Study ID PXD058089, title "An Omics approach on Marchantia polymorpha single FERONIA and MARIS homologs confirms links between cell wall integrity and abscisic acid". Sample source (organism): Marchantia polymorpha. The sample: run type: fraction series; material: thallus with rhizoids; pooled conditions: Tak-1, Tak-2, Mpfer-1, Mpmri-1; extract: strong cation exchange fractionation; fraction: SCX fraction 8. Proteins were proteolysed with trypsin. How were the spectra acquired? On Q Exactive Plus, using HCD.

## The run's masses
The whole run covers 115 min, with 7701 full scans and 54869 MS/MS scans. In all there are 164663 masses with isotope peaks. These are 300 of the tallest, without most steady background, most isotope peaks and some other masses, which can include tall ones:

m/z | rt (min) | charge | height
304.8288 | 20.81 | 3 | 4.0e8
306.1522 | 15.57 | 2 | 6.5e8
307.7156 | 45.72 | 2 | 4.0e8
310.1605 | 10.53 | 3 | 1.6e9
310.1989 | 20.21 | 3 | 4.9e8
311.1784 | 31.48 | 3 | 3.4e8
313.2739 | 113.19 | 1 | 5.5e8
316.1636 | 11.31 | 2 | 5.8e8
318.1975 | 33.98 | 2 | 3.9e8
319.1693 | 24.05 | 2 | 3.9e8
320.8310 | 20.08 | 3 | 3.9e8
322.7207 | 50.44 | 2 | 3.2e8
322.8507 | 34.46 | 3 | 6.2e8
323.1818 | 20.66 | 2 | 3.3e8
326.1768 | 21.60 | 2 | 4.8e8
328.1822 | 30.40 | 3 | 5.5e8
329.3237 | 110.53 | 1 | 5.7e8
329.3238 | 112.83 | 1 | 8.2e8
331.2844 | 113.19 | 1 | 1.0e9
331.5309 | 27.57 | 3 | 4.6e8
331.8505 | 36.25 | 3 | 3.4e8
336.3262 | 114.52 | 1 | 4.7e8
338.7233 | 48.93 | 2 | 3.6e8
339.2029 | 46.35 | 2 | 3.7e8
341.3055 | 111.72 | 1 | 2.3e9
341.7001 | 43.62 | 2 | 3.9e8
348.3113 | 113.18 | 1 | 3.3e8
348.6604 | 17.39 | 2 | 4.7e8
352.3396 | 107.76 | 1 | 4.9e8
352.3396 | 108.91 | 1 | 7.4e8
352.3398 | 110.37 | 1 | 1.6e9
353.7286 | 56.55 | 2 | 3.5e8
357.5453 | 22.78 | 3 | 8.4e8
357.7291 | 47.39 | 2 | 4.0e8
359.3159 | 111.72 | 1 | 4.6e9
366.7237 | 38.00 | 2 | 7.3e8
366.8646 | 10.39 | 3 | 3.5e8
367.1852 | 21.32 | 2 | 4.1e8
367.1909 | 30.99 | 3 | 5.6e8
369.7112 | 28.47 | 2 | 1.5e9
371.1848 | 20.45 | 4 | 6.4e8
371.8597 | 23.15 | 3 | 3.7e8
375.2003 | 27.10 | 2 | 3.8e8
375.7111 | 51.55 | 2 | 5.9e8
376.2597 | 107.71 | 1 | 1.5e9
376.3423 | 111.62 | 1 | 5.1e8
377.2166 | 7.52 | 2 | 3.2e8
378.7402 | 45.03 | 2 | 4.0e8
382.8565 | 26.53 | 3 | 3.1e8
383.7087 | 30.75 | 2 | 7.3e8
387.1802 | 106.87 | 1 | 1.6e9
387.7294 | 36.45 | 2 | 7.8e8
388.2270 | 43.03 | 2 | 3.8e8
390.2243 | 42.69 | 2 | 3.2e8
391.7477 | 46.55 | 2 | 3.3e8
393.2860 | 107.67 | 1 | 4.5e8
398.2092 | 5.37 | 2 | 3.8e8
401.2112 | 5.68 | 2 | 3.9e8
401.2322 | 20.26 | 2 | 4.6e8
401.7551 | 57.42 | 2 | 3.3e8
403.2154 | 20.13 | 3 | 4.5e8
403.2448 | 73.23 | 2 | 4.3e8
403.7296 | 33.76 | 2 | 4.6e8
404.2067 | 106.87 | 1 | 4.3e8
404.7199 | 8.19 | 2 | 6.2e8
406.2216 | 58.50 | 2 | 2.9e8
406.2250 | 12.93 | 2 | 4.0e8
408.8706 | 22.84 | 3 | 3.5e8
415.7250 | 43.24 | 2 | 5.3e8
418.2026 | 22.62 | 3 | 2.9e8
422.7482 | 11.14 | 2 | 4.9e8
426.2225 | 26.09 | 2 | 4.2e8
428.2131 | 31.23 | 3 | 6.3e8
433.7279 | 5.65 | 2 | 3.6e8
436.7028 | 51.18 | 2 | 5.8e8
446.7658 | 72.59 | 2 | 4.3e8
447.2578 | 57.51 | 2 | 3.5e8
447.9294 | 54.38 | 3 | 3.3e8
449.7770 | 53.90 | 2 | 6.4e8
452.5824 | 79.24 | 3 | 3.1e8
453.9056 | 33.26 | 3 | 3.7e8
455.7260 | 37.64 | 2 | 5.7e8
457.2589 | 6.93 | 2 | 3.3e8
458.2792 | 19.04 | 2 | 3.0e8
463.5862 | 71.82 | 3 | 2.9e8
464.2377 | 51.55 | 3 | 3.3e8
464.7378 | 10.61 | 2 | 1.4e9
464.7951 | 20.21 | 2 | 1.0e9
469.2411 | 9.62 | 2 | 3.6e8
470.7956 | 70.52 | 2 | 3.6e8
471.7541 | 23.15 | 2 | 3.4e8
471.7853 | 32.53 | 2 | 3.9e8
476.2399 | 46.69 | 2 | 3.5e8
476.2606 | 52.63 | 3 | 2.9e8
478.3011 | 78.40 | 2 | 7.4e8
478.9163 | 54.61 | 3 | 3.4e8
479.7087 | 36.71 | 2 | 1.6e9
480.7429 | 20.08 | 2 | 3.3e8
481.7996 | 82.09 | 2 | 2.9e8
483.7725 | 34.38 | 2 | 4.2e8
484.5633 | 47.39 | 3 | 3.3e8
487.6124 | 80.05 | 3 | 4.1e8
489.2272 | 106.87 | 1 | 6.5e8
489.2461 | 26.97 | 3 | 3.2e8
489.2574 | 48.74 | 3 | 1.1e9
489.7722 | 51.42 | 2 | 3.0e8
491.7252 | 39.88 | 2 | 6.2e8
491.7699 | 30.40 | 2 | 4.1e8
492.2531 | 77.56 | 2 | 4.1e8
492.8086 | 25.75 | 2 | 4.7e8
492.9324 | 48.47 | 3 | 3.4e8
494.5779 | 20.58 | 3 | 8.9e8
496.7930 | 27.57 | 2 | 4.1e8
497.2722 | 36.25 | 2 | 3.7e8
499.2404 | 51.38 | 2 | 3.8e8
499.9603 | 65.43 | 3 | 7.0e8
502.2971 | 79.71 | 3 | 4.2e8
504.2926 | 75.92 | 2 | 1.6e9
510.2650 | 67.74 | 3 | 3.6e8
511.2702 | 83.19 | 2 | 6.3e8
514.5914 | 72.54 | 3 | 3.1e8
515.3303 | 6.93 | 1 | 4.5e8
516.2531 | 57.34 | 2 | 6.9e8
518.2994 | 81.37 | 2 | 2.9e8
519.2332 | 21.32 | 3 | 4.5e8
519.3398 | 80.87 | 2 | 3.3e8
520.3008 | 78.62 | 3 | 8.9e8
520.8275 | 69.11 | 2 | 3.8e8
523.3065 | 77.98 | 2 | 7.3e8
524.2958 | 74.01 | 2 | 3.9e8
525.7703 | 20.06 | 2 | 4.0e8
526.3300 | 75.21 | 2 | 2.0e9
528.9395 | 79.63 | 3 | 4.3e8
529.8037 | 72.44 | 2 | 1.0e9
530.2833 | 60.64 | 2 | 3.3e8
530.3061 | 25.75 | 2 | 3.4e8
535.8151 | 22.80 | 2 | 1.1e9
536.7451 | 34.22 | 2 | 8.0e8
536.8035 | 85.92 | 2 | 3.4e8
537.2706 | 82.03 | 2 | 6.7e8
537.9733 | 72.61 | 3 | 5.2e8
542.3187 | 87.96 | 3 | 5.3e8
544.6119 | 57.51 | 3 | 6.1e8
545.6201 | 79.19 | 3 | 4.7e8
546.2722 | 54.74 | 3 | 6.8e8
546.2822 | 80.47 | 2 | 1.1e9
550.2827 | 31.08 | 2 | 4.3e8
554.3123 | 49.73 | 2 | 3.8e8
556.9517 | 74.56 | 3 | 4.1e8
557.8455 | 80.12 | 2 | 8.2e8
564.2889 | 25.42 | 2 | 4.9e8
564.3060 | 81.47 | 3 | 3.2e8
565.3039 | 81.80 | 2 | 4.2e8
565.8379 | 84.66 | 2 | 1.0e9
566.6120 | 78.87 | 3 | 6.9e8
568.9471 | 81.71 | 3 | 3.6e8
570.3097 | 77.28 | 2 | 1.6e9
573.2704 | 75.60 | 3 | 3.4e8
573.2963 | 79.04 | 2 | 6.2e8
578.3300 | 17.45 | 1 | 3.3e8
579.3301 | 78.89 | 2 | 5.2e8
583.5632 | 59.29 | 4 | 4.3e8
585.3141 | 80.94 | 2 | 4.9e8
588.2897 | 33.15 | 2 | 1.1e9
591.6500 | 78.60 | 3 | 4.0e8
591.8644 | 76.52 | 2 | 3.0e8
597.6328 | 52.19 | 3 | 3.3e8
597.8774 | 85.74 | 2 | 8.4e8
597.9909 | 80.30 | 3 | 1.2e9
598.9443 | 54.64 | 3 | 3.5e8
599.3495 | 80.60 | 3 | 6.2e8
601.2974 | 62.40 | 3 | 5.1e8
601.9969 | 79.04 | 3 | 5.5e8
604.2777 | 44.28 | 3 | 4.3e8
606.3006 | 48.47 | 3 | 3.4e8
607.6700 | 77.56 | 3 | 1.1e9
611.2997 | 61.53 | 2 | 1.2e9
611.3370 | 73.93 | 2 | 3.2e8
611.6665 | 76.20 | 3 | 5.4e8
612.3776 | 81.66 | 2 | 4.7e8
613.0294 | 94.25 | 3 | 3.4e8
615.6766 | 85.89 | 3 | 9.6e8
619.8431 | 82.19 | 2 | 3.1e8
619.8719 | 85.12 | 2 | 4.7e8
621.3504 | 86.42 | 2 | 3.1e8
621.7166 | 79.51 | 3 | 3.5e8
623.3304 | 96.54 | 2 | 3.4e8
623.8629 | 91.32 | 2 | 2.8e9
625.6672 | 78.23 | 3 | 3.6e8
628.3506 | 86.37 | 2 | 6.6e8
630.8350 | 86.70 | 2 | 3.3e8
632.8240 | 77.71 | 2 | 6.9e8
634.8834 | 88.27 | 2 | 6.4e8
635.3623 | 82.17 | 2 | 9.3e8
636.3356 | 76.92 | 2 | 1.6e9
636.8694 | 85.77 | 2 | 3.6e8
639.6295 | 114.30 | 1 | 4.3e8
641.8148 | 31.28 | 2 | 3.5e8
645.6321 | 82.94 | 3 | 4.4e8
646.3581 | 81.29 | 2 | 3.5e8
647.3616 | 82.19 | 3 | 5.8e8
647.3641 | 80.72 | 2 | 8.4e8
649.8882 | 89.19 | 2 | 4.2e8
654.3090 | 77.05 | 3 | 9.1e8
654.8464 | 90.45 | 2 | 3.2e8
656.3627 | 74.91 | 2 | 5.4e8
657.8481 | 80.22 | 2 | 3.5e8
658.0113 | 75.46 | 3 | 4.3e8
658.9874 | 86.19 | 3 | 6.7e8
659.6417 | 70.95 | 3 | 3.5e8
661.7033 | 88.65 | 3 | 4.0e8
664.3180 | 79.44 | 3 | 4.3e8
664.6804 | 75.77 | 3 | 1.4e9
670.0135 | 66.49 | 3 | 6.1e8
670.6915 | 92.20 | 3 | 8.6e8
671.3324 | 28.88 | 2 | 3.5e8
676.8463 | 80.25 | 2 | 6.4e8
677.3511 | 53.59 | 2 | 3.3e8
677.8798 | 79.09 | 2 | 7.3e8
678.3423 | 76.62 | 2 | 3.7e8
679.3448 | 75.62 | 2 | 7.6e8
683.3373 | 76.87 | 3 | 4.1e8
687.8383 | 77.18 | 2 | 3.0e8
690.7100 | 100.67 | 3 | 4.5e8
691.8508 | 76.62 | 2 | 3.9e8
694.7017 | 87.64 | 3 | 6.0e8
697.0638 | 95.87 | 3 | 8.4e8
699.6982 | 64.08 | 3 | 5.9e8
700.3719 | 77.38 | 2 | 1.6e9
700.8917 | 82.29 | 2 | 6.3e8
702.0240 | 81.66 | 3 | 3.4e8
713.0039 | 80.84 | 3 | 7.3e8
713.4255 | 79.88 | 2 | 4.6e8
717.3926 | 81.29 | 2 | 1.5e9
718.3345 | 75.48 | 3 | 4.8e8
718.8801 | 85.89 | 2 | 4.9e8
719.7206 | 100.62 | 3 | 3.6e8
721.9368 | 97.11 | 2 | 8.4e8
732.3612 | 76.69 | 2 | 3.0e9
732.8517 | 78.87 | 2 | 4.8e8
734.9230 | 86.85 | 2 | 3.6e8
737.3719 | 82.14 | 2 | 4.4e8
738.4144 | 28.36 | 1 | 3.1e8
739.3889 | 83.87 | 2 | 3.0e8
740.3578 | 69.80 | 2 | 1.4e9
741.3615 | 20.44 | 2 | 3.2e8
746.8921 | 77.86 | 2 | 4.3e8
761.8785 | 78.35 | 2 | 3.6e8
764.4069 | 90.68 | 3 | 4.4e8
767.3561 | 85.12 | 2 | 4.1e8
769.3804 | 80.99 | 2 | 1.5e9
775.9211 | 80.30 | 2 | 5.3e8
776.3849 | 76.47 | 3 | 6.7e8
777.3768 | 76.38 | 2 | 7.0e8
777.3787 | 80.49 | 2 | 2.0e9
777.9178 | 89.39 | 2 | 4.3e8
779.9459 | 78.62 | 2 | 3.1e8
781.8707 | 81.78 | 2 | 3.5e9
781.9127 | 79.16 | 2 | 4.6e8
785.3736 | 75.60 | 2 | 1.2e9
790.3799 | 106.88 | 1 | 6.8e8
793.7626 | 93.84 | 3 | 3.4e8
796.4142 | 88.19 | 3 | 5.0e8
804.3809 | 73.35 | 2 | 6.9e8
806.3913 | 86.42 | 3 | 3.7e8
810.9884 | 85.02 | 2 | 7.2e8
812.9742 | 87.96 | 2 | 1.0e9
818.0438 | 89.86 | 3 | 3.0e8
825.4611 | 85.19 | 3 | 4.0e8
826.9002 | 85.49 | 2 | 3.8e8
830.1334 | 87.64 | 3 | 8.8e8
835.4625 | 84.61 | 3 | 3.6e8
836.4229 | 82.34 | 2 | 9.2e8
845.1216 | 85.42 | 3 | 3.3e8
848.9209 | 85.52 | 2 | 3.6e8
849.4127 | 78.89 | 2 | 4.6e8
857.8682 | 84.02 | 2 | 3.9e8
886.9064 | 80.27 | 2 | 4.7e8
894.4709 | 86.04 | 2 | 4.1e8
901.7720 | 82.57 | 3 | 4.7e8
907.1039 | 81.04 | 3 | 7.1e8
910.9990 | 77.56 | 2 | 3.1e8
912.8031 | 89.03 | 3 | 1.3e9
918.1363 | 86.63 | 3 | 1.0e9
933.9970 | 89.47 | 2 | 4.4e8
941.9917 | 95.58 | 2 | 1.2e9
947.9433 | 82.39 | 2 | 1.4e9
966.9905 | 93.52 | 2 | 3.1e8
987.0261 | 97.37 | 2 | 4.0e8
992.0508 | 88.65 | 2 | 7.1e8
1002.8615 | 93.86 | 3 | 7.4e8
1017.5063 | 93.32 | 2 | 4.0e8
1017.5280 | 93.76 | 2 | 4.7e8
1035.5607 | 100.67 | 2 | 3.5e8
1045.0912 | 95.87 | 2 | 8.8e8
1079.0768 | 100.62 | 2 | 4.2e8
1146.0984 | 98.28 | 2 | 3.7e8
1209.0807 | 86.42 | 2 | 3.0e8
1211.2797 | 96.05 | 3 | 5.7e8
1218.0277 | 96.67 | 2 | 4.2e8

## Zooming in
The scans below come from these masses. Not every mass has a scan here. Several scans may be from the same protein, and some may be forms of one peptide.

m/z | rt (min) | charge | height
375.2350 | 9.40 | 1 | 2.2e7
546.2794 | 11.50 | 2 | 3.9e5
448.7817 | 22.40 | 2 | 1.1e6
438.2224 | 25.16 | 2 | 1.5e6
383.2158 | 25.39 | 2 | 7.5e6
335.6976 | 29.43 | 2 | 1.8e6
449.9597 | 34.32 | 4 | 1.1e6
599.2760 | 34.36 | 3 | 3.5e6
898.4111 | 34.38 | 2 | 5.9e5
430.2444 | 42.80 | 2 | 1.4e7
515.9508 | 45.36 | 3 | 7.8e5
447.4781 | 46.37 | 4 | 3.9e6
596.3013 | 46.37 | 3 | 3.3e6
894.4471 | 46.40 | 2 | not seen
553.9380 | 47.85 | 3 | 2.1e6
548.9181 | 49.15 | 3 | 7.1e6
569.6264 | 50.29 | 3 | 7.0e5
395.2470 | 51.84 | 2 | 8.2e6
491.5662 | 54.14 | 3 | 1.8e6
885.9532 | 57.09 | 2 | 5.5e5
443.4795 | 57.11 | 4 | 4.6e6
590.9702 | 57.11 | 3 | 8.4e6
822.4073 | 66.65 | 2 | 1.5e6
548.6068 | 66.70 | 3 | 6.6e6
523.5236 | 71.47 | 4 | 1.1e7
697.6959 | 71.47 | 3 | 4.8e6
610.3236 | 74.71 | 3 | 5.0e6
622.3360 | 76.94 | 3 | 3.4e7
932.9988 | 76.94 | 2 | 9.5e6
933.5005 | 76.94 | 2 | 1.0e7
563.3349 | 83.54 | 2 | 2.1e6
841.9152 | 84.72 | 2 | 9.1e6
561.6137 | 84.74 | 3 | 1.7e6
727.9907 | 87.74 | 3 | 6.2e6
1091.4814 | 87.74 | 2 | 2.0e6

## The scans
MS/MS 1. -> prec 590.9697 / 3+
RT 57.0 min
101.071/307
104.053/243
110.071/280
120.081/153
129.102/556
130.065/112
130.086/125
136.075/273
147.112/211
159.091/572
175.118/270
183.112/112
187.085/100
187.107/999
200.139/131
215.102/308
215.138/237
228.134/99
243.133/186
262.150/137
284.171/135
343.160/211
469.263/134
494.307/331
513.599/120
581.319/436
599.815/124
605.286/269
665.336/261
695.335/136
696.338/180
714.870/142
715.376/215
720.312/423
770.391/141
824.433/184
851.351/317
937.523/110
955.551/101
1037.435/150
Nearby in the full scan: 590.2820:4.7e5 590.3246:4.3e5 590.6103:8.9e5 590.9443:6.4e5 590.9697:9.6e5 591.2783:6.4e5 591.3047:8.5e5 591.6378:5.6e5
Sequence: DVQVMNEGPGHIPLHK (99%)
Matched peaks:
187.107,a2
129.102,y1-H2O
494.307,y4
215.102,b2
101.071,imm(Q)
110.071,imm(H)
665.336,y12 2+
104.053,imm(M)
715.376,y13 2+ 13C
343.160,b3
147.112,y1
714.870,y13 2+
770.391,y14-NH3 2+
284.171,y2
130.086,y1-NH3
599.815,y11 2+
955.551,y9

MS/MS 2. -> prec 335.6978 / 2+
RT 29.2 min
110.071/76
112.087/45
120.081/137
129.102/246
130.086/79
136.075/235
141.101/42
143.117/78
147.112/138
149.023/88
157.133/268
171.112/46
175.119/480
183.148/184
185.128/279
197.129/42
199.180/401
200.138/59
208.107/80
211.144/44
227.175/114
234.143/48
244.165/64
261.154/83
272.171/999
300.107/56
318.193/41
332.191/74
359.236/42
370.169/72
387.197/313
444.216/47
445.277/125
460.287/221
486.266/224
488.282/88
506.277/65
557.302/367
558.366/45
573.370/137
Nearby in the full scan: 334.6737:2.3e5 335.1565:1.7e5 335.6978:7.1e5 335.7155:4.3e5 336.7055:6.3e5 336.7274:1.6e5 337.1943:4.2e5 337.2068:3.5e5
Sequence: LAPGQGK (50%)
Matched peaks:
557.302,y6
185.128,b2
157.133,a2
129.102,y1-H2O
486.266,y5
147.112,y1
130.086,y1-NH3
332.191,y3

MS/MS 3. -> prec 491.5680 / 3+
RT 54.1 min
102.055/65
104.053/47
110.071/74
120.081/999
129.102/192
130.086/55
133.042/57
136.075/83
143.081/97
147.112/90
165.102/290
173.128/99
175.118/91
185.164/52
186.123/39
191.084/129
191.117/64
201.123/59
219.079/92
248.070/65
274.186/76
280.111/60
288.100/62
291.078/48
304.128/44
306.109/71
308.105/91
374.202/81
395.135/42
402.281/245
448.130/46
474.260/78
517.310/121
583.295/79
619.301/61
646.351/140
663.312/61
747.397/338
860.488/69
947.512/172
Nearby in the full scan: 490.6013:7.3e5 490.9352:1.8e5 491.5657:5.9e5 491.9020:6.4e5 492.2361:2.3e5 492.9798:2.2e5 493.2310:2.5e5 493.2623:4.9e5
Sequence: FC(+57.02)SMSITEDVRK (99%)
Matched peaks:
120.081,imm(F)
747.397,y6
402.281,y3
129.102,y1-H2O
947.512,y8
646.351,y5
191.084,int(SM-CO)
517.310,y4
173.128,int(SI-CO)
219.079,int(SM)
308.105,b2
147.112,y1
374.202,y6 2+
583.295,y10 2+
474.260,y8 2+
306.109,int(SMS)
860.488,y7
102.055,imm(E)
248.070,int(C(+57.02)S)
288.100,int(SMS-H2O)
663.312,y11 2+
280.111,a2
201.123,int(SI)
133.042,imm(C(cam))
130.086,y1-NH3
104.053,imm(M)
395.135,b3

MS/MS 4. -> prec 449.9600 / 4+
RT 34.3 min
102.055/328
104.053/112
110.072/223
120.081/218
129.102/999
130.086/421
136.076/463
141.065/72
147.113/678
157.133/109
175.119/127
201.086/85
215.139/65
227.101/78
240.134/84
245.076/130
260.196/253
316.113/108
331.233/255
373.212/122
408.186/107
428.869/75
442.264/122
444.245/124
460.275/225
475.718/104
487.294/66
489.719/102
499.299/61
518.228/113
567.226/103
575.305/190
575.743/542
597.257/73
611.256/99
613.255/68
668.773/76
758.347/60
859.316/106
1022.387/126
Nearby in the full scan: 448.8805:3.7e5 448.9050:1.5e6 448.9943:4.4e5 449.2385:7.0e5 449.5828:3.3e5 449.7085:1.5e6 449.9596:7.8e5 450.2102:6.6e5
Sequence: KYAEEHGYGDADEAIK isolated at M+1 (99%)
Matched peaks:
129.102,y1-H2O
147.113,y1
575.743,b10 2+
136.076,imm(Y)
130.086,y1-NH3
102.055,imm(E)
331.233,y3
260.196,y2
460.275,y4
110.072,imm(H)
575.305,y5
245.076,int(DE)
442.264,y4-H2O
518.228,b9 2+
316.113,int(ADE)
408.186,b7 2+
567.226,b10-NH3 2+
489.719,b8 2+
611.256,b11 2+
201.086,int(AE)
668.773,b12 2+
758.347,b6

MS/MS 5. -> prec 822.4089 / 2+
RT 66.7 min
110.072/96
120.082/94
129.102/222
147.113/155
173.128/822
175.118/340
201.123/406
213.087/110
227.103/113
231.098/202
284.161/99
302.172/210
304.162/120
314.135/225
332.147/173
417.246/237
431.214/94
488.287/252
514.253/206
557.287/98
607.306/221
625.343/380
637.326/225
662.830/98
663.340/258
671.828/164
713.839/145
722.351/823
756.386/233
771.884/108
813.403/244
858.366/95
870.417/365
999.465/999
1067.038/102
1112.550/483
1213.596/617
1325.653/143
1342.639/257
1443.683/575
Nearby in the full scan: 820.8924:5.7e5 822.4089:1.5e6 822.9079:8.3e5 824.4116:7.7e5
Sequence: TVTETIENMHALER (99%)
Matched peaks:
999.465,y8
722.351,y12 2+
173.128,a2
1213.596,y10
1443.683,y12
1112.550,y9
201.123,b2
625.343,y5
870.417,y7
175.118,y1
1342.639,y11
488.287,y4
813.403,p-H2O 2+
417.246,y3
756.386,y6
314.135,int(TET-H2O)
607.306,y10 2+
302.172,b3
514.253,b5-H2O
231.098,int(TE)
332.147,int(TET)
671.828,y11 2+
713.839,y12-NH3 2+
304.162,y2
213.087,int(TE-H2O)
771.884,y13 2+
284.161,b3-H2O
662.830,y11-H2O 2+
110.072,imm(H)
431.214,b4

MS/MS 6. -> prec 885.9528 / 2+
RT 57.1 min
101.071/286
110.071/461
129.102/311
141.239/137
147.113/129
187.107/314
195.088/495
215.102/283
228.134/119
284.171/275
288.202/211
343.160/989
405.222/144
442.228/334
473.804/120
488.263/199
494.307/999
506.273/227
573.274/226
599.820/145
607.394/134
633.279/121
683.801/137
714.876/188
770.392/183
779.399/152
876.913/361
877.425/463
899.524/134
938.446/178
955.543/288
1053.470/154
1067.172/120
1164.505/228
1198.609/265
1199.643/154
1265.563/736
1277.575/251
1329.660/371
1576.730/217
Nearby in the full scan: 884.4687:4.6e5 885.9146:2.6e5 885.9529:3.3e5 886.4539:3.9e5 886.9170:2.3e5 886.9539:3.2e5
Same neutral mass as scan 1, in a different charge state and at about the same time. Shared peaks include that scan's b2, b3, y1, y2, y4, y9, y11 2+ and y13 2+.
Sequence: DVQVMNEGPGHIPLHK (99%)
Matched peaks:
494.307,y4
343.160,b3
195.088,int(GH)
110.071,imm(H)
1329.660,y12
442.228,b4
187.107,a2
129.102,y1-H2O
955.543,y9
101.071,imm(Q)
215.102,b2
284.171,y2
1164.505,b11
573.274,b5
714.876,y13 2+
770.392,y14-NH3 2+
599.820,y11 2+
405.222,int(PGHI)
607.394,y5
147.113,y1
228.134,int(VQ)

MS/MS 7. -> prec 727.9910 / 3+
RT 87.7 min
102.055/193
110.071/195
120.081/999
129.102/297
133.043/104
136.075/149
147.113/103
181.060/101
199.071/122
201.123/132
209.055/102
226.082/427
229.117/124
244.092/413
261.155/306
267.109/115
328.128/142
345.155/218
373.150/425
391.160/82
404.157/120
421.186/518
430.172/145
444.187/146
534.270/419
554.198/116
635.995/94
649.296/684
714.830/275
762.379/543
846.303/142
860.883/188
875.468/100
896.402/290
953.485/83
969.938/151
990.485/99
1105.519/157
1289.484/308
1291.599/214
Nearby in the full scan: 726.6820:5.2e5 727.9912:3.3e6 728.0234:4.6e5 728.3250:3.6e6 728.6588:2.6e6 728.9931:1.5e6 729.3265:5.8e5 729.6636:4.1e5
Sequence: ENFAYEHWDDILDIC(+57.02)NK (99%)
Matched peaks:
120.081,imm(F)
649.296,y5
762.379,y6
421.186,y3
226.082,b2-H2O
373.150,b3-H2O
534.270,y4
244.092,b2
1289.484,b10-H2O
261.155,y2
129.102,y1-H2O
896.402,y14 2+
714.830,y11 2+
1291.599,y10
110.071,imm(H)
102.055,a1
860.883,y13 2+
1105.519,y9
969.938,y15 2+
136.075,imm(Y)
444.187,b4-H2O
430.172,int(YEH)
201.123,int(DI-CO)
229.117,int(DI)
404.157,y3-NH3
554.198,int(HWDD)
267.109,int(EH)
133.043,imm(C(cam))
147.113,y1
875.468,y7
990.485,y8
391.160,b3

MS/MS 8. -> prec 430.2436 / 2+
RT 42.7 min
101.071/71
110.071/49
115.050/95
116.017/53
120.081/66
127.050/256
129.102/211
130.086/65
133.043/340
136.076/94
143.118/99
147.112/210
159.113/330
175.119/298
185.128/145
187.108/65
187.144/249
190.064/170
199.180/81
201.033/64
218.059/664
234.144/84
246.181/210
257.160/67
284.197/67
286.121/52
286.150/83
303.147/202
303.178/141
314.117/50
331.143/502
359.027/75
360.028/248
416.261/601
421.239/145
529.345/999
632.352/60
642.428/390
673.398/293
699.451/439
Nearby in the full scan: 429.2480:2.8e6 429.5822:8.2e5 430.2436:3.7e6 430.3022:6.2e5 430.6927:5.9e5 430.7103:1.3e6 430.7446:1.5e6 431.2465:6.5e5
Sequence: C(+57.02)GLLLQR (65%) / C(+57.02)GIILQR (30%)
Matched peaks for the first candidate:
529.345,y4
218.059,b2
416.261,y3
331.143,b3
699.451,y6
642.428,y5
133.043,a1
175.119,y1
303.147,a3
190.064,a2
421.239,p-H2O 2+
303.178,y2
286.150,y2-NH3
101.071,imm(Q)
284.197,int(GLL)

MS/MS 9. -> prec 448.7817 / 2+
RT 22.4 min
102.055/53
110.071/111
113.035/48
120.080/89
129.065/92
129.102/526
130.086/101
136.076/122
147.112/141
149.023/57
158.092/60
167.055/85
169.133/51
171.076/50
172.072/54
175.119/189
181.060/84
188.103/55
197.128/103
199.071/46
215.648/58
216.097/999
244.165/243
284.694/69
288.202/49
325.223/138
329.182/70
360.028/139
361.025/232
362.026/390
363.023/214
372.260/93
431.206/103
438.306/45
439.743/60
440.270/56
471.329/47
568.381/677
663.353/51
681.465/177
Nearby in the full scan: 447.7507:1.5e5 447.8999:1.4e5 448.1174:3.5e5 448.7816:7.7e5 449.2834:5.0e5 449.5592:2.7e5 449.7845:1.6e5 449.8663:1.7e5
Sequence: TNLPVKPK (99%)
Matched peaks:
216.097,b2
568.381,y5
129.102,y1-H2O
244.165,y2
681.465,y6
147.112,y1
325.223,int(PVK)
197.128,int(PV)
130.086,y1-NH3
372.260,y3
329.182,b3
284.694,y5 2+
440.270,p-NH3 2+
188.103,a2
169.133,int(PV-CO)
471.329,y4
199.071,b2-NH3
438.306,int(LPVK)

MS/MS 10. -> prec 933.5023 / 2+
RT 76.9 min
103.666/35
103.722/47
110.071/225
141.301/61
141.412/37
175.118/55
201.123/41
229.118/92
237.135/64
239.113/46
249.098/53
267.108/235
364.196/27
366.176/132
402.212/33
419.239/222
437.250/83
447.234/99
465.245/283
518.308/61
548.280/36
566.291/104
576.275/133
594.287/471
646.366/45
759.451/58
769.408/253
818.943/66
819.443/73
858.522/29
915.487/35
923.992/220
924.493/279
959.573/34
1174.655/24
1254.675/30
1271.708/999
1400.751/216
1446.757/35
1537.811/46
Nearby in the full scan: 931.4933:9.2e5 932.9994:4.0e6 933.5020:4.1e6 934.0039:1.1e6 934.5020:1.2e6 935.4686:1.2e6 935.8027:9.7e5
Sequence: EVVHEPTNTVLQVPFR isolated at M+1 (99%)
Matched peaks:
1271.708,y11
594.287,b5
465.245,b4
924.493,p-NH3 2+
769.408,y13 2+
267.108,int(HE)
110.071,imm(H)
419.239,y3
923.992,p-H2O 2+
1400.751,y12
576.275,b5-H2O
366.176,int(VHE)
566.291,a5
447.234,b4-H2O
229.118,b2
437.250,a4
819.443,y14 2+ 13C
818.943,y14 2+
237.135,int(VH)
518.308,y4
759.451,y6
175.118,y1
249.098,int(HE-H2O)
1537.811,y13
239.113,int(HE-CO)
646.366,y5
201.123,a2
1446.757,b13
959.573,y8
402.212,y3-NH3
1254.675,y11-NH3
858.522,y7
1174.655,y10

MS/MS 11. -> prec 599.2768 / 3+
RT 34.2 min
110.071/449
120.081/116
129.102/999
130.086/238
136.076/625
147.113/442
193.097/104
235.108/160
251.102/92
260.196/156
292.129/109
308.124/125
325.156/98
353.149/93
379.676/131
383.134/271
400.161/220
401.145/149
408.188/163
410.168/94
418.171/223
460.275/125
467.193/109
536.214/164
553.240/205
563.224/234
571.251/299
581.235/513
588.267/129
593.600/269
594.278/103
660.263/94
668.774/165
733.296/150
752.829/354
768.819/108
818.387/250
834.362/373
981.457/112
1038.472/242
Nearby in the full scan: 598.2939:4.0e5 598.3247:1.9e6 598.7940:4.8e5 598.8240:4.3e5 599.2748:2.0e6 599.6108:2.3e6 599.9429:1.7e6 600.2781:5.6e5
Sequence: KYAEEHGYGDADEAIK (99%)
Matched peaks:
129.102,y1-H2O
136.076,imm(Y)
110.071,imm(H)
147.113,y1
834.362,y15 2+
752.829,y14 2+
593.600,p-NH3 3+
818.387,y8
1038.472,y10
130.086,y1-NH3
668.774,b12 2+
408.188,b7 2+
235.108,int(YA)
260.196,y2
733.296,b13 2+
379.676,b6 2+
588.267,y11 2+
460.275,y4
981.457,y9
768.819,b14 2+
660.263,b12-NH3 2+

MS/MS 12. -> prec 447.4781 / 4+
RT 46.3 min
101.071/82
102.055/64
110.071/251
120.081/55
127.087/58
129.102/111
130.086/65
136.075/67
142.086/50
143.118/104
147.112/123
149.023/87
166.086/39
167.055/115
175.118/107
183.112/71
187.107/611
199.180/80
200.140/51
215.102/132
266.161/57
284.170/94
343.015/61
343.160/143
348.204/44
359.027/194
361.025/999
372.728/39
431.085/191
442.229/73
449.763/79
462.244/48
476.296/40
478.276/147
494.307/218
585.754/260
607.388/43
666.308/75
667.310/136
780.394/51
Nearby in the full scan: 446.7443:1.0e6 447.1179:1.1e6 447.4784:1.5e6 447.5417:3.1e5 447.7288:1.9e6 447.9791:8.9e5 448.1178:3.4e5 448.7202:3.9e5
Relative to scan 6, the neutral mass is about 15.99 Da heavier. Shared peaks include scan 6's b2, b3, b4, y1, y2, y4 and y5.
Sequence: DVQVM(+15.99)NEGPGHIPLHK (99%)
Matched peaks:
187.107,a2
110.071,imm(H)
494.307,y4
478.276,y9 2+
343.160,b3
215.102,b2
147.112,y1
129.102,y1-H2O
284.170,y2
101.071,imm(Q)
449.763,y8 2+
442.229,b4
130.086,y1-NH3
102.055,imm(E)
266.161,y2-H2O
348.204,int(HIP)
607.388,y5
476.296,y4-H2O
372.728,y6 2+

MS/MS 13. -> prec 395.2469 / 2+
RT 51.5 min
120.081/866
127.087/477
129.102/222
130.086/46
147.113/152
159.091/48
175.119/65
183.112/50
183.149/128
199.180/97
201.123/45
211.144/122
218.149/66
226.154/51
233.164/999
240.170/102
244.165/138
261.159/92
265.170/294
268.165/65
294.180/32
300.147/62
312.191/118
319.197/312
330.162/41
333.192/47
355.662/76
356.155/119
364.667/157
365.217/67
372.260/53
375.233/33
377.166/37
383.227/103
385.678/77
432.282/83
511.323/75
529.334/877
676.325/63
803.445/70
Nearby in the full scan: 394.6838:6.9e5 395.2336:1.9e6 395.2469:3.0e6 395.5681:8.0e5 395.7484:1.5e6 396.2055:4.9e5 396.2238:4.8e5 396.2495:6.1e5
Sequence: FIPLTAK (98%)
Matched peaks:
233.164,a2
529.334,y5
120.081,imm(F)
319.197,y3
265.170,y5 2+
129.102,y1-H2O
147.113,y1
183.149,int(IP-CO)
211.144,int(IP)
312.191,int(PLT)
383.227,int(PLTA)
261.159,b2
432.282,y4
511.323,y5-H2O
218.149,y2
130.086,y1-NH3
201.123,y2-NH3
294.180,int(PLT-H2O)

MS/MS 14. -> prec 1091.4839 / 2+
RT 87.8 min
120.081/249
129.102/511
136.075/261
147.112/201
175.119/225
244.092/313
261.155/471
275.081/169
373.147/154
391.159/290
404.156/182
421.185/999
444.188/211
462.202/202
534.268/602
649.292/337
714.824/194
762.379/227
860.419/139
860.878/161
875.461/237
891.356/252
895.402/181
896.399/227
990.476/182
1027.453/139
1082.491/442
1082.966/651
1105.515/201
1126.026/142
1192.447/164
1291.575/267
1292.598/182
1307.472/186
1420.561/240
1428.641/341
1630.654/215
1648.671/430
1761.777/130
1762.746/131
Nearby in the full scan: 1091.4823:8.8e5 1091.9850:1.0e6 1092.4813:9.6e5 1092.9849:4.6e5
The same neutral mass as scan 7, in a different charge state and at about the same time. Recurring here: scan 7's y6, y7, y8, y9, y10, y11 2+, y13 2+ and y14 2+.
Sequence: ENFAYEHWDDILDIC(+57.02)NK (99%)
Matched peaks:
421.185,y3
1082.966,p-NH3 2+
534.268,y4
129.102,y1-H2O
261.155,y2
1648.671,b13
1428.641,y11
649.292,y5
244.092,b2
391.159,b3
1291.575,y10
136.075,imm(Y)
891.356,b7
120.081,imm(F)
1420.561,b11
875.461,y7
896.399,y14 2+
762.379,y6
1630.654,b13-H2O
444.188,b4-H2O
462.202,b4
1105.515,y9
147.112,y1
714.824,y11 2+
1307.472,b10
990.476,y8
404.156,y3-NH3
275.081,int(C(+57.02)N)
1192.447,b9
860.878,y13 2+
373.147,b3-H2O
1761.777,b14

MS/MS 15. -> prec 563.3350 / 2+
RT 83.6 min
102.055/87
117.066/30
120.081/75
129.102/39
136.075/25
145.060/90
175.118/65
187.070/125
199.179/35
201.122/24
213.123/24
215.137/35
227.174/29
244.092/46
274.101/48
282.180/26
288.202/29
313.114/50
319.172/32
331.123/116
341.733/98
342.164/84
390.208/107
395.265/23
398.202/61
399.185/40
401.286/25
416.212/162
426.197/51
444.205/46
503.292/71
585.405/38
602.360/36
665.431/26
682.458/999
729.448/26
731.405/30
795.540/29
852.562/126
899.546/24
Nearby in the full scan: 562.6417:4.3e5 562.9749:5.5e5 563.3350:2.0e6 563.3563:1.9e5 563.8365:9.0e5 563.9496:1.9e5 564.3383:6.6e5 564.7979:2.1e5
Sequence: SGEGLPALLLR (99%)
Matched peaks:
682.458,y6
416.212,a5
852.562,y8
187.070,int(GE)
331.123,b4
341.733,y6 2+
145.060,b2
102.055,imm(E)
175.118,y1
426.197,b5-H2O
313.114,b4-H2O
274.101,b3
244.092,int(GEG)
444.205,b5
585.405,y5
199.179,int(LL-CO)
117.066,a2
288.202,y2
795.540,y7
227.174,int(LL)
282.180,int(LPA)
665.431,y6-NH3
401.286,y3
395.265,int(LPAL)
Another precursor seems to contribute: ELENKDILEVIASGR (3+, m/z 562.64): y3 319.172, y4 390.208, y5 503.292, y6 602.360, y7 731.405

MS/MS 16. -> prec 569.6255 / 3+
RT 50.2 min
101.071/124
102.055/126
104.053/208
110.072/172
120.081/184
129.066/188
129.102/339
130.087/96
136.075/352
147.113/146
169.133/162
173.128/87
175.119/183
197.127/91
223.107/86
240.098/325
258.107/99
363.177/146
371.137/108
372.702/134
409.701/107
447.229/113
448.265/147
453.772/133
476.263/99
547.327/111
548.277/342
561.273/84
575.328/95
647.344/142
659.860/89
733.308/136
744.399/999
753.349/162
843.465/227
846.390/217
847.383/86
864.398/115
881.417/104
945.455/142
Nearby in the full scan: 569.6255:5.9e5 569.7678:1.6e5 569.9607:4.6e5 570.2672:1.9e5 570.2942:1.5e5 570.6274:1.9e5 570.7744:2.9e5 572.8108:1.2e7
Sequence: EQMPQHIVPVTSQGR (99%)
Matched peaks:
744.399,y7
548.277,y5
240.098,b2-H2O
843.465,y8
846.390,b7-H2O
104.053,imm(M)
175.119,y1
110.072,imm(H)
169.133,int(VP-CO)
363.177,int(PQH)
647.344,y6
945.455,b8-H2O
733.308,b6-H2O
372.702,y7 2+
102.055,a1
101.071,imm(Q)
864.398,b7
447.229,y4
371.137,b3-H2O
258.107,b2
575.328,int(PQHIV)
197.127,int(VP)
659.860,y12 2+

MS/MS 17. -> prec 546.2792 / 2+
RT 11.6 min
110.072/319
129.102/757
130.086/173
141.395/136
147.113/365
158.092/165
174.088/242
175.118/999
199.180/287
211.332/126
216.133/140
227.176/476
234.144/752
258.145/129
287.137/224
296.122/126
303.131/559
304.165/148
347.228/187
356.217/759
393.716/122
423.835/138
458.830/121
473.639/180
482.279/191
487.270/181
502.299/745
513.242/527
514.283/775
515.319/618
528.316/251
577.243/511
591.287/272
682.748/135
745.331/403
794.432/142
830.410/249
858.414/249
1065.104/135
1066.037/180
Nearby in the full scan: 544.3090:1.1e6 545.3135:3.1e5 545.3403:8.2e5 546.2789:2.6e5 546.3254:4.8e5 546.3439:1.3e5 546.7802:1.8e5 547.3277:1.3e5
Sequence: RGTM(+15.99)DPAISK (85%)
Matched peaks:
514.283,p-CH4SO 2+
129.102,y1-H2O
234.144,y2
515.319,y5
513.242,b5-CH4SO
577.243,b5
745.331,b7
147.113,y1
858.414,b8
347.228,y3
130.086,y1-NH3
216.133,y2-H2O

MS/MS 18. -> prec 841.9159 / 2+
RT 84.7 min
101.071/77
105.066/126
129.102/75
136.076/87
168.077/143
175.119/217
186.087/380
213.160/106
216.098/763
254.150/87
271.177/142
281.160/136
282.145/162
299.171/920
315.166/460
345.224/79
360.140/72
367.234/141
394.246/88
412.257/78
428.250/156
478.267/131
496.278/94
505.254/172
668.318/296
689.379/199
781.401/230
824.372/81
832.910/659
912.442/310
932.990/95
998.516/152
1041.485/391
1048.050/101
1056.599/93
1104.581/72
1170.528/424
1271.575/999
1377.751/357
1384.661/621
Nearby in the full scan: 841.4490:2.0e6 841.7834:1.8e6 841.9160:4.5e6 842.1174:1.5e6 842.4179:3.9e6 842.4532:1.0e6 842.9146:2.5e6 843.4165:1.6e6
Sequence: QGIITEEMLYC(+57.02)AVR (99%)
Matched peaks:
1271.575,y10
299.171,b3
832.910,p-H2O 2+
1384.661,y11
1170.528,y9
1041.485,y8
186.087,b2
912.442,y7
668.318,y5
781.401,y6
175.119,y1
505.254,y4
282.145,b3-NH3
168.077,b2-H2O
271.177,a3
281.160,b3-H2O
496.278,b5-NH3
394.246,b4-H2O
136.076,imm(Y)
345.224,y3
412.257,b4
101.071,a1
360.140,int(TEE)

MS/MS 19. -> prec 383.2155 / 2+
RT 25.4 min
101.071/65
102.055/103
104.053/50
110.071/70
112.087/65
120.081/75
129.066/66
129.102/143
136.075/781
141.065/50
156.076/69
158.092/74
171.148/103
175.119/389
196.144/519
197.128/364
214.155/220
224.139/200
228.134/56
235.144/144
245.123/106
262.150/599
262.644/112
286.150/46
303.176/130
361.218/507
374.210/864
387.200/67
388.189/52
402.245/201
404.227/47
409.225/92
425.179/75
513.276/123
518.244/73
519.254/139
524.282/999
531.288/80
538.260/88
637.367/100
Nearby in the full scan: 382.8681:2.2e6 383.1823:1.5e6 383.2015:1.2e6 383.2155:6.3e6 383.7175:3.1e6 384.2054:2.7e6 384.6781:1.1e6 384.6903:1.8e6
Sequence: no confident match

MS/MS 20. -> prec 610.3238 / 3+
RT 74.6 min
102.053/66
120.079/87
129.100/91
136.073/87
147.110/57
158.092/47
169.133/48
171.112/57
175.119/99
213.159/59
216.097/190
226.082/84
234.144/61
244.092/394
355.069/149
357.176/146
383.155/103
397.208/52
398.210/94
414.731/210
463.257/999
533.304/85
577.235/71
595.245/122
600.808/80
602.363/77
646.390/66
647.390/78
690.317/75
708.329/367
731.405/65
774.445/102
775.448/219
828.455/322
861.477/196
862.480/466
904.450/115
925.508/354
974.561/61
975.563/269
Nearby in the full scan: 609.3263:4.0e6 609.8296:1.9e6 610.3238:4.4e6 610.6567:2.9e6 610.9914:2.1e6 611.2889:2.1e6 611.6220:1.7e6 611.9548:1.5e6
Sequence: EHAEQLPVPPESLGGIR (90%)
Matched peaks:
463.257,y9 2+
708.329,b6
925.508,y9
828.455,y8
414.731,y8 2+
595.245,b5
904.450,b8
175.119,y1
602.363,y6
690.317,b6-H2O
577.235,b5-H2O
102.053,a1
731.405,y7
171.112,int(LG)
158.092,y1-NH3

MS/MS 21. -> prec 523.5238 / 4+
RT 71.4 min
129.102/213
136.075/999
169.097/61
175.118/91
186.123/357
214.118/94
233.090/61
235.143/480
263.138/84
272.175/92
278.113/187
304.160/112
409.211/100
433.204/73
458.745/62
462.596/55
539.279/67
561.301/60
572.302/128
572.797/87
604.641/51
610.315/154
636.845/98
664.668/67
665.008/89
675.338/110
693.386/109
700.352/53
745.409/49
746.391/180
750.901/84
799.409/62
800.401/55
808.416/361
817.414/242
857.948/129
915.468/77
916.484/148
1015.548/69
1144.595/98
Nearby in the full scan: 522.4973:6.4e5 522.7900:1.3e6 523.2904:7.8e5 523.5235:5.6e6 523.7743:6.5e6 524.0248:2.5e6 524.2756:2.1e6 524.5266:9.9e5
Sequence: VYNVDDLKEVVAANKEER (99%)
Matched peaks:
136.075,imm(Y)
235.143,a2
808.416,y14 2+
186.123,int(NV-CO)
817.414,y7
278.113,int(YN)
610.315,y16 3+
916.484,y8
857.948,y15 2+
572.302,y15 3+
304.160,y2
675.338,y5
693.386,y12 2+
409.211,y7 2+
636.845,y11 2+
1144.595,y10
214.118,int(NV)
175.118,y1
665.008,y17 3+ 13C
572.797,y10 2+
750.901,y13 2+
263.138,b2
433.204,y3
1015.548,y9
539.279,y14 3+
664.668,y17 3+
799.409,y7-H2O
458.745,y8 2+
561.301,y4
462.596,y12 3+
700.352,b13-NH3 2+

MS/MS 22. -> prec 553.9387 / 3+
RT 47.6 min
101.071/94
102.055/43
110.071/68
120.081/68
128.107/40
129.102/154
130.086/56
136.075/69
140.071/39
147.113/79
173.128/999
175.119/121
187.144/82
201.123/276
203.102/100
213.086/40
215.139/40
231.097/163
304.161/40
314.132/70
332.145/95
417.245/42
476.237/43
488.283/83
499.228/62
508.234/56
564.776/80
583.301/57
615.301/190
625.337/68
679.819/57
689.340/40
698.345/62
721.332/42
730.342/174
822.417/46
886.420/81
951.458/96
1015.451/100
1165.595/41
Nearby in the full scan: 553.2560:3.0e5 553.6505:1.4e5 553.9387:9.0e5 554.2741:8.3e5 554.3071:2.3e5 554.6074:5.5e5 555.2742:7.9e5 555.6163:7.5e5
Compared with scan 5, this peptide measures about 15.99 Da heavier. Shared peaks include scan 5's b2, y1, y2, y3, y4 and y5. Shifted by that mass, divided by the ion's charge: that scan's y7 to 886.420, y8 to 1015.451, y10 2+ to 615.301, y11 2+ to 679.819, y12 2+ to 730.342.
Sequence: TVTETIENM(+15.99)HALER (99%)
Matched peaks:
173.128,a2
201.123,b2
615.301,y10 2+
730.342,y12 2+
231.097,int(TE)
175.119,y1
1015.451,y8
203.102,int(TE-CO)
951.458,y8-CH4SO
332.145,int(TET)
488.283,y4
187.144,int(TI-CO)
886.420,y7
564.776,y9 2+
314.132,int(TET-H2O)
110.071,imm(H)
625.337,y5
499.228,y8-H2O 2+
698.345,y12-CH4SO 2+
583.301,y10-CH4SO 2+
679.819,y11 2+
508.234,y8 2+
822.417,y7-CH4SO
102.055,imm(E)
476.237,y8-CH4SO 2+
417.245,y3
721.332,y12-H2O 2+
1165.595,y10-CH4SO
213.086,int(TE-H2O)
304.161,y2
215.139,int(TI)

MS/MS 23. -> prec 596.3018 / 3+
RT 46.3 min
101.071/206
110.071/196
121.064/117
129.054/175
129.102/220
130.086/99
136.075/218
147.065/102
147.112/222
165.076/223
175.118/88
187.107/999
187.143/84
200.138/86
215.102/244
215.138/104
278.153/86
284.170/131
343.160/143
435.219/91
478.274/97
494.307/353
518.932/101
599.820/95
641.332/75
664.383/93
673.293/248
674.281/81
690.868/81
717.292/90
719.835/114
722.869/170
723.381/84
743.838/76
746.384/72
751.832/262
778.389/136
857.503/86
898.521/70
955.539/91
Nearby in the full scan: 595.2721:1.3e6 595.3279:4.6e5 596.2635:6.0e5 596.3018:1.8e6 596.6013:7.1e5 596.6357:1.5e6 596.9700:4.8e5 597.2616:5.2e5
Same neutral mass as scan 12, at another charge and at about the same time. Recurring here: scan 12's b2, b3, y1, y2, y4 and y9 2+.
Sequence: DVQVM(+15.99)NEGPGHIPLHK (99%)
Matched peaks:
187.107,a2
494.307,y4
215.102,b2
147.112,y1
129.102,y1-H2O
101.071,imm(Q)
110.071,imm(H)
722.869,y13 2+
343.160,b3
778.389,y14-NH3 2+
284.170,y2
130.086,y1-NH3
478.274,y9 2+
599.820,y11 2+
955.539,y9
690.868,y13-CH4SO 2+
898.521,y8

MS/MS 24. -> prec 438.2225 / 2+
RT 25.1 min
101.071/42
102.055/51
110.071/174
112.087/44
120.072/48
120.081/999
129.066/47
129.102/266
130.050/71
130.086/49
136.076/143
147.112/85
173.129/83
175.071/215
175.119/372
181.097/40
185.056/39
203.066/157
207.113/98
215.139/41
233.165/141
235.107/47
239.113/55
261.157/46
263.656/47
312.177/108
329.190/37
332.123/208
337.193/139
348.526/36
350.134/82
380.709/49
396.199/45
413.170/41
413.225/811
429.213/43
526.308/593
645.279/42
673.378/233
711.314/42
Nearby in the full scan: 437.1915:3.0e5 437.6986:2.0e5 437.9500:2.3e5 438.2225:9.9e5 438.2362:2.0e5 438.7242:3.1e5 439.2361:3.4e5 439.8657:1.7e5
Sequence: DSFITHR (99%)
Matched peaks:
120.081,imm(F)
413.225,y3
526.308,y4
175.119,y1
673.378,y5
175.071,a2
332.123,b3-H2O
110.071,imm(H)
203.066,b2
233.165,int(FI-CO)
337.193,y5 2+
312.177,y2
207.113,int(SF-CO)
350.134,b3
239.113,int(TH)
380.709,y6 2+
235.107,int(SF)
263.656,y4 2+
261.157,int(FI)
396.199,y3-NH3
112.087,imm(R-NH3)
429.213,p-H2O 2+
215.139,int(IT)
185.056,b2-H2O

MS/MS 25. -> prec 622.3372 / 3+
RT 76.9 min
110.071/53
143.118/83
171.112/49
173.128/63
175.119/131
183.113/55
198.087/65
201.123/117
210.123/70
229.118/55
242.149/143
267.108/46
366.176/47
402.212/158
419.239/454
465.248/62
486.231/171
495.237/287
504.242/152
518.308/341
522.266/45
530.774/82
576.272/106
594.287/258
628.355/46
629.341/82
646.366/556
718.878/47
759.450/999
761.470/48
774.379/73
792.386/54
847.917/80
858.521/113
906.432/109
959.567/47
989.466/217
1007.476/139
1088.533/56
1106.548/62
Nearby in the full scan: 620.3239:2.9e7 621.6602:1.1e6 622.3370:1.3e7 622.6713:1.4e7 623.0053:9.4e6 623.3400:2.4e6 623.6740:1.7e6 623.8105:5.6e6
Sequence: EVVHEPTNTVLQVPFR (99%)
Matched peaks:
759.450,y6
646.366,y5
419.239,y3
518.308,y4
495.237,b9-H2O 2+
594.287,b5
989.466,b9-H2O
402.212,y3-NH3
504.242,b9 2+
242.149,int(LQ)
1007.476,b9
175.119,y1
201.123,a2
858.521,y7
906.432,b8
576.272,b5-H2O
629.341,y5-NH3
774.379,b7-H2O
210.123,y3 2+
465.248,b4
1106.548,b10
1088.533,b10-H2O
229.118,b2
792.386,b7
110.071,imm(H)
366.176,int(VHE)
959.567,y8
267.108,int(HE)

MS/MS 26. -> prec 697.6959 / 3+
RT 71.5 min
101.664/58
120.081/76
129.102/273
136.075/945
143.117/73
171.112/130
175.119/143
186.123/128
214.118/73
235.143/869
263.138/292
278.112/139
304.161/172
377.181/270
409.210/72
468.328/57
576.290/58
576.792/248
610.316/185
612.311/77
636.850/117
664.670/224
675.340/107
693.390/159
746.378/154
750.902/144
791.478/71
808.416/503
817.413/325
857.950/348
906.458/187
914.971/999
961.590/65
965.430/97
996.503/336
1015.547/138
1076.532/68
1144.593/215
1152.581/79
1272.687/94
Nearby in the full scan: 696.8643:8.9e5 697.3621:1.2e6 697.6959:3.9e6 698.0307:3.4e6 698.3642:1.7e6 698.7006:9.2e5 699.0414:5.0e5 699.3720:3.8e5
The same neutral mass as scan 21, in a different charge state and at about the same time. Recurring here: that scan's y10, y11 2+, y12 2+, y13 2+, y14 2+, y15 2+, y16 3+ and y17 3+.
Sequence: VYNVDDLKEVVAANKEER (99%)
Matched peaks:
914.971,y16 2+
136.075,imm(Y)
235.143,a2
808.416,y14 2+
857.950,y15 2+
996.503,y17 2+
817.413,y7
263.138,b2
377.181,b3
664.670,y17 3+
1144.593,y10
906.458,y16-NH3 2+
610.316,y16 3+
304.161,y2
693.390,y12 2+
746.378,y6
750.902,y13 2+
175.119,y1
278.112,int(YN)
1015.547,y9
171.112,int(VA)
186.123,int(NV-CO)
636.850,y11 2+
675.340,y5
1272.687,y11
214.118,int(NV)
143.117,int(VA-CO)
409.210,y7 2+
1076.532,b9

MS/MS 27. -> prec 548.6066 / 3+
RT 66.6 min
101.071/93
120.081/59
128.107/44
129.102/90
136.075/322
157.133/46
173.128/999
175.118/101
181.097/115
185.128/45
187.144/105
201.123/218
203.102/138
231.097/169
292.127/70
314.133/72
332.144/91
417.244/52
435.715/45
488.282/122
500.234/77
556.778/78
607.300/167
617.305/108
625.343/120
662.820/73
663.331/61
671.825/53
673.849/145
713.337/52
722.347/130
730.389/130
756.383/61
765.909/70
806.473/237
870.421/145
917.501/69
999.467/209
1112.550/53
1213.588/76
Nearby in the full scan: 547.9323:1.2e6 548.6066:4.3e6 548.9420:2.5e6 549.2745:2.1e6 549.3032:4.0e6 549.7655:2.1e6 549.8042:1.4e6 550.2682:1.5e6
The same neutral mass as scan 5, at another charge and at about the same time. The peaks in common include that scan's y6, y7, y8, y9, y10, y10 2+, y11 2+ and y12 2+.
Sequence: TVTETIENMHALER (99%)
Matched peaks:
173.128,a2
201.123,b2
999.467,y8
231.097,int(TE)
607.300,y10 2+
870.421,y7
203.102,int(TE-CO)
722.347,y12 2+
488.282,y4
625.343,y5
175.118,y1
332.144,int(TET)
556.778,y9 2+
500.234,y8 2+
1213.588,y10
662.820,y11-H2O 2+
314.133,int(TET-H2O)
756.383,y6
1112.550,y9
671.825,y11 2+
713.337,y12-H2O 2+
417.244,y3
157.133,int(AL-CO)
435.715,y7 2+
185.128,int(AL)

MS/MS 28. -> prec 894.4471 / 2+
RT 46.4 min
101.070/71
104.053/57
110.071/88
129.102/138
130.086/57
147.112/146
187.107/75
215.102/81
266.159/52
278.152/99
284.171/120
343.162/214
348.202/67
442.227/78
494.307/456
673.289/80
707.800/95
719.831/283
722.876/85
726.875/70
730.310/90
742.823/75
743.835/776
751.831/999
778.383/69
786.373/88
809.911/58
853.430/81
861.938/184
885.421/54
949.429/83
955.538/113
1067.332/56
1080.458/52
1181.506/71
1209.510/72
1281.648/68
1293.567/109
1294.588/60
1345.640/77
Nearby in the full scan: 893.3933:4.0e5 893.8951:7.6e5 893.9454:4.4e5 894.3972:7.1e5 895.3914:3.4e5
Sequence: DVQVM(+15.99)NEGPGHIPLHK isolated at M+1 (90%)
Matched peaks:
494.307,y4
343.162,b3
147.112,y1
129.102,y1-H2O
284.171,y2
955.538,y9
110.071,imm(H)
722.876,y13 2+
215.102,b2
442.227,b4
187.107,a2
101.070,imm(Q)
778.383,y14-NH3 2+
348.202,int(HIP)
130.086,y1-NH3
104.053,imm(M)
885.421,p-NH3 2+
266.159,y2-H2O

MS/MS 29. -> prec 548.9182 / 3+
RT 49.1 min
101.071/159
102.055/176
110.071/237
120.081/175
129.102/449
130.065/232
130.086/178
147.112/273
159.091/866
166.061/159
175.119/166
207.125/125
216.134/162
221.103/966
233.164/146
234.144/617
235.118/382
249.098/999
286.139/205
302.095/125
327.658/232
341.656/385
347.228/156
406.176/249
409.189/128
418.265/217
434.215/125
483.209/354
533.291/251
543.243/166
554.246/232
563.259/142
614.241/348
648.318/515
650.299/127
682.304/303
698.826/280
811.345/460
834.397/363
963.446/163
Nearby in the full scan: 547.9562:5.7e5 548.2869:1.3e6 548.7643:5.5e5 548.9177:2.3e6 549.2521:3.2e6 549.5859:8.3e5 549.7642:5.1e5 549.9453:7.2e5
Sequence: (-17.03)-QHPHAQEWDDALSK (99%)
Matched peaks:
249.098,b2
221.103,a2
159.091,imm(W)
234.144,y2
648.318,y6
811.345,b7
129.102,y1-H2O
341.656,b6 2+
235.118,int(HP)
834.397,y7
483.209,b4
614.241,b10 2+
682.304,b6
698.826,y12 2+
147.112,y1
533.291,y5
406.176,b7 2+
110.071,imm(H)
554.246,b5
418.265,y4
130.086,y1-NH3
102.055,imm(E)
543.243,p-NH3 3+
963.446,y8
216.134,y2-H2O
101.071,imm(Q)
347.228,y3
563.259,int(PHAQE)
409.189,y7-NH3 2+
650.299,y11 2+
434.215,int(PHAQ)
302.095,int(DDA)
207.125,int(HP-CO)

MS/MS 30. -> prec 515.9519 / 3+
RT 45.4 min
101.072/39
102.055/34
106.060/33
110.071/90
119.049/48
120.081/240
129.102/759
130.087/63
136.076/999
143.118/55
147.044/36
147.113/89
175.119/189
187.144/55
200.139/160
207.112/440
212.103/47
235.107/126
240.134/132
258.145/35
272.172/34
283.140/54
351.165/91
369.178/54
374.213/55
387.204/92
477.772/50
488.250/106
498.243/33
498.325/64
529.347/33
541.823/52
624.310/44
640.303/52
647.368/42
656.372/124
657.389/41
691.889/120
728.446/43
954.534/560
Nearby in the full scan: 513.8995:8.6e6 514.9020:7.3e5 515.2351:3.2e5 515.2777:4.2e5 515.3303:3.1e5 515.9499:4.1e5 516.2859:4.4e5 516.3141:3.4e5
Sequence: YAGTAKPEAQQLLR (99%)
Matched peaks:
136.076,imm(Y)
954.534,y8
207.112,a2
175.119,y1
200.139,int(AK)
235.107,b2
656.372,y12 2+
691.889,y13 2+
541.823,y9 2+
477.772,y8 2+
728.446,y6
647.368,y12-H2O 2+
101.072,imm(Q)
102.055,imm(E)
529.347,y4

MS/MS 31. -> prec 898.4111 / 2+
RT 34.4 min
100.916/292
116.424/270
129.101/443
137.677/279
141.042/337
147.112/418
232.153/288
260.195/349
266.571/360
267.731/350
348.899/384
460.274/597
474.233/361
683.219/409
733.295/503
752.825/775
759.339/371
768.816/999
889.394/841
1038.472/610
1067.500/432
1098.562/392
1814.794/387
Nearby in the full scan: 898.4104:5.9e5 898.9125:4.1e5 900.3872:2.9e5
Same neutral mass as scan 11, at another charge and at about the same time. Recurring here: scan 11's b13 2+, b14 2+, y1, y2, y4, y10 and y14 2+.
Sequence: KYAEEHGYGDADEAIK (90%)
Matched peaks:
768.816,b14 2+
889.394,p-H2O 2+
752.825,y14 2+
1038.472,y10
460.274,y4
733.295,b13 2+
129.101,y1-H2O
147.112,y1
474.233,b4-H2O
260.195,y2

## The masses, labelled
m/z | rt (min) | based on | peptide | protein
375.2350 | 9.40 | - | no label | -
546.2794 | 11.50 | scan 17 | RGTM(+15.99)DPAISK | Anaphase-promoting complex subunit 1 (A0AAF6B650)
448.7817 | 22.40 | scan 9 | TNLPVKPK | DWNN domain-containing protein (A0A176VWV4)
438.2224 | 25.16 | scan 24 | DSFITHR | C2H2-type domain-containing protein (A0A176WC35)
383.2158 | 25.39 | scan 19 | no label | -
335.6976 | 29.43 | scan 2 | LAPGQGK (uncertain) | Anaphase-promoting complex subunit 1 (A0AAF6B650), if the peptide is right
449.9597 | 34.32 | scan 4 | KYAEEHGYGDADEAIK isolated at M+1 | ThiC-associated domain-containing protein (A0A176WS42)
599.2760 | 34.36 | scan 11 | KYAEEHGYGDADEAIK | ThiC-associated domain-containing protein (A0A176WS42)
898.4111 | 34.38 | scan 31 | KYAEEHGYGDADEAIK | ThiC-associated domain-containing protein (A0A176WS42)
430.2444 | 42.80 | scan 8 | C(+57.02)GLLLQR (I or L uncertain) | Anaphase-promoting complex subunit 1 (A0AAF6B650)
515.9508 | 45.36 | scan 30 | YAGTAKPEAQQLLR | Anaphase-promoting complex subunit 1 (A0AAF6B650)
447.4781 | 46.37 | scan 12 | DVQVM(+15.99)NEGPGHIPLHK | ThiC-associated domain-containing protein (A0A176WS42)
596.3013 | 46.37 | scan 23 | DVQVM(+15.99)NEGPGHIPLHK | ThiC-associated domain-containing protein (A0A176WS42)
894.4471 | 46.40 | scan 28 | DVQVM(+15.99)NEGPGHIPLHK isolated at M+1 | ThiC-associated domain-containing protein (A0A176WS42)
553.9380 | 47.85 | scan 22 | TVTETIENM(+15.99)HALER | Glutamyl-tRNA reductase (A0A176VZK7)
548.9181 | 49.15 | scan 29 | (-17.03)-QHPHAQEWDDALSK | ThiC-associated domain-containing protein (A0A176WS42)
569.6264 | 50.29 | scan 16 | EQMPQHIVPVTSQGR | DWNN domain-containing protein (A0A176VWV4)
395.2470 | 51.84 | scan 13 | FIPLTAK | ThiC-associated domain-containing protein (A0A176WS42)
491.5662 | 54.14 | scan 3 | FC(+57.02)SMSITEDVRK | ThiC-associated domain-containing protein (A0A176WS42)
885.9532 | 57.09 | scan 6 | DVQVMNEGPGHIPLHK | ThiC-associated domain-containing protein (A0A176WS42)
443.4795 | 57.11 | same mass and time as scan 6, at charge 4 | DVQVMNEGPGHIPLHK | ThiC-associated domain-containing protein (A0A176WS42)
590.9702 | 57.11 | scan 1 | DVQVMNEGPGHIPLHK | ThiC-associated domain-containing protein (A0A176WS42)
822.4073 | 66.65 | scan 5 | TVTETIENMHALER | Glutamyl-tRNA reductase (A0A176VZK7)
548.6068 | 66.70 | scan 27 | TVTETIENMHALER | Glutamyl-tRNA reductase (A0A176VZK7)
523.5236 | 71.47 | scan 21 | VYNVDDLKEVVAANKEER | Glutamyl-tRNA reductase (A0A176VZK7)
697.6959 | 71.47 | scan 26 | VYNVDDLKEVVAANKEER | Glutamyl-tRNA reductase (A0A176VZK7)
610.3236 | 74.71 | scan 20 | EHAEQLPVPPESLGGIR | Glutamyl-tRNA reductase (A0A176VZK7)
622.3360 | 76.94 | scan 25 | EVVHEPTNTVLQVPFR | ThiC-associated domain-containing protein (A0A176WS42)
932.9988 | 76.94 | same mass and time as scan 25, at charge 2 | EVVHEPTNTVLQVPFR | ThiC-associated domain-containing protein (A0A176WS42)
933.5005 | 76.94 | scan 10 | EVVHEPTNTVLQVPFR isolated at M+1 | ThiC-associated domain-containing protein (A0A176WS42)
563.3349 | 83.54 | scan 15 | SGEGLPALLLR | Anaphase-promoting complex subunit 1 (A0AAF6B650)
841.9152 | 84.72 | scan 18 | QGIITEEMLYC(+57.02)AVR | ThiC-associated domain-containing protein (A0A176WS42)
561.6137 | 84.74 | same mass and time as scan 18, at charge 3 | QGIITEEMLYC(+57.02)AVR | ThiC-associated domain-containing protein (A0A176WS42)
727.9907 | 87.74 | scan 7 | ENFAYEHWDDILDIC(+57.02)NK | ThiC-associated domain-containing protein (A0A176WS42)
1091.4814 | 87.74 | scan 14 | ENFAYEHWDDILDIC(+57.02)NK | ThiC-associated domain-containing protein (A0A176WS42)

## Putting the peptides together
- Scans 1, 3, 4, 6, 7, 10, 11, 12, 13, 14, 18, 23, 25, 28, 29 and 31: 8 peptides of ThiC-associated domain-containing protein (AXG93_1278s1140, A0A176WS42). These scans cover residues 102-117, 172-185, 330-336, 359-375, 417-432, 519-532 and 578-604 of its 651 residues.
- Scans 5, 20, 21, 22, 26 and 27: 3 peptides of Glutamyl-tRNA reductase (AXG93_2145s1320, A0A176VZK7). These scans cover residues 372-388, 411-428 and 521-534 of its 558 residues.
- Scans 8, 15, 17 and 30: 4 peptides of Anaphase-promoting complex subunit 1 (Mp_4g04020, A0AAF6B650). These scans cover residues 152-158, 724-734, 1114-1123 and 1390-1403 of its 1932 residues. Scan 2 may belong here too.
- Scans 9 and 16: 2 peptides of DWNN domain-containing protein (AXG93_4620s1120, A0A176VWV4). These scans cover residues 487-501 and 919-926 of its 992 residues.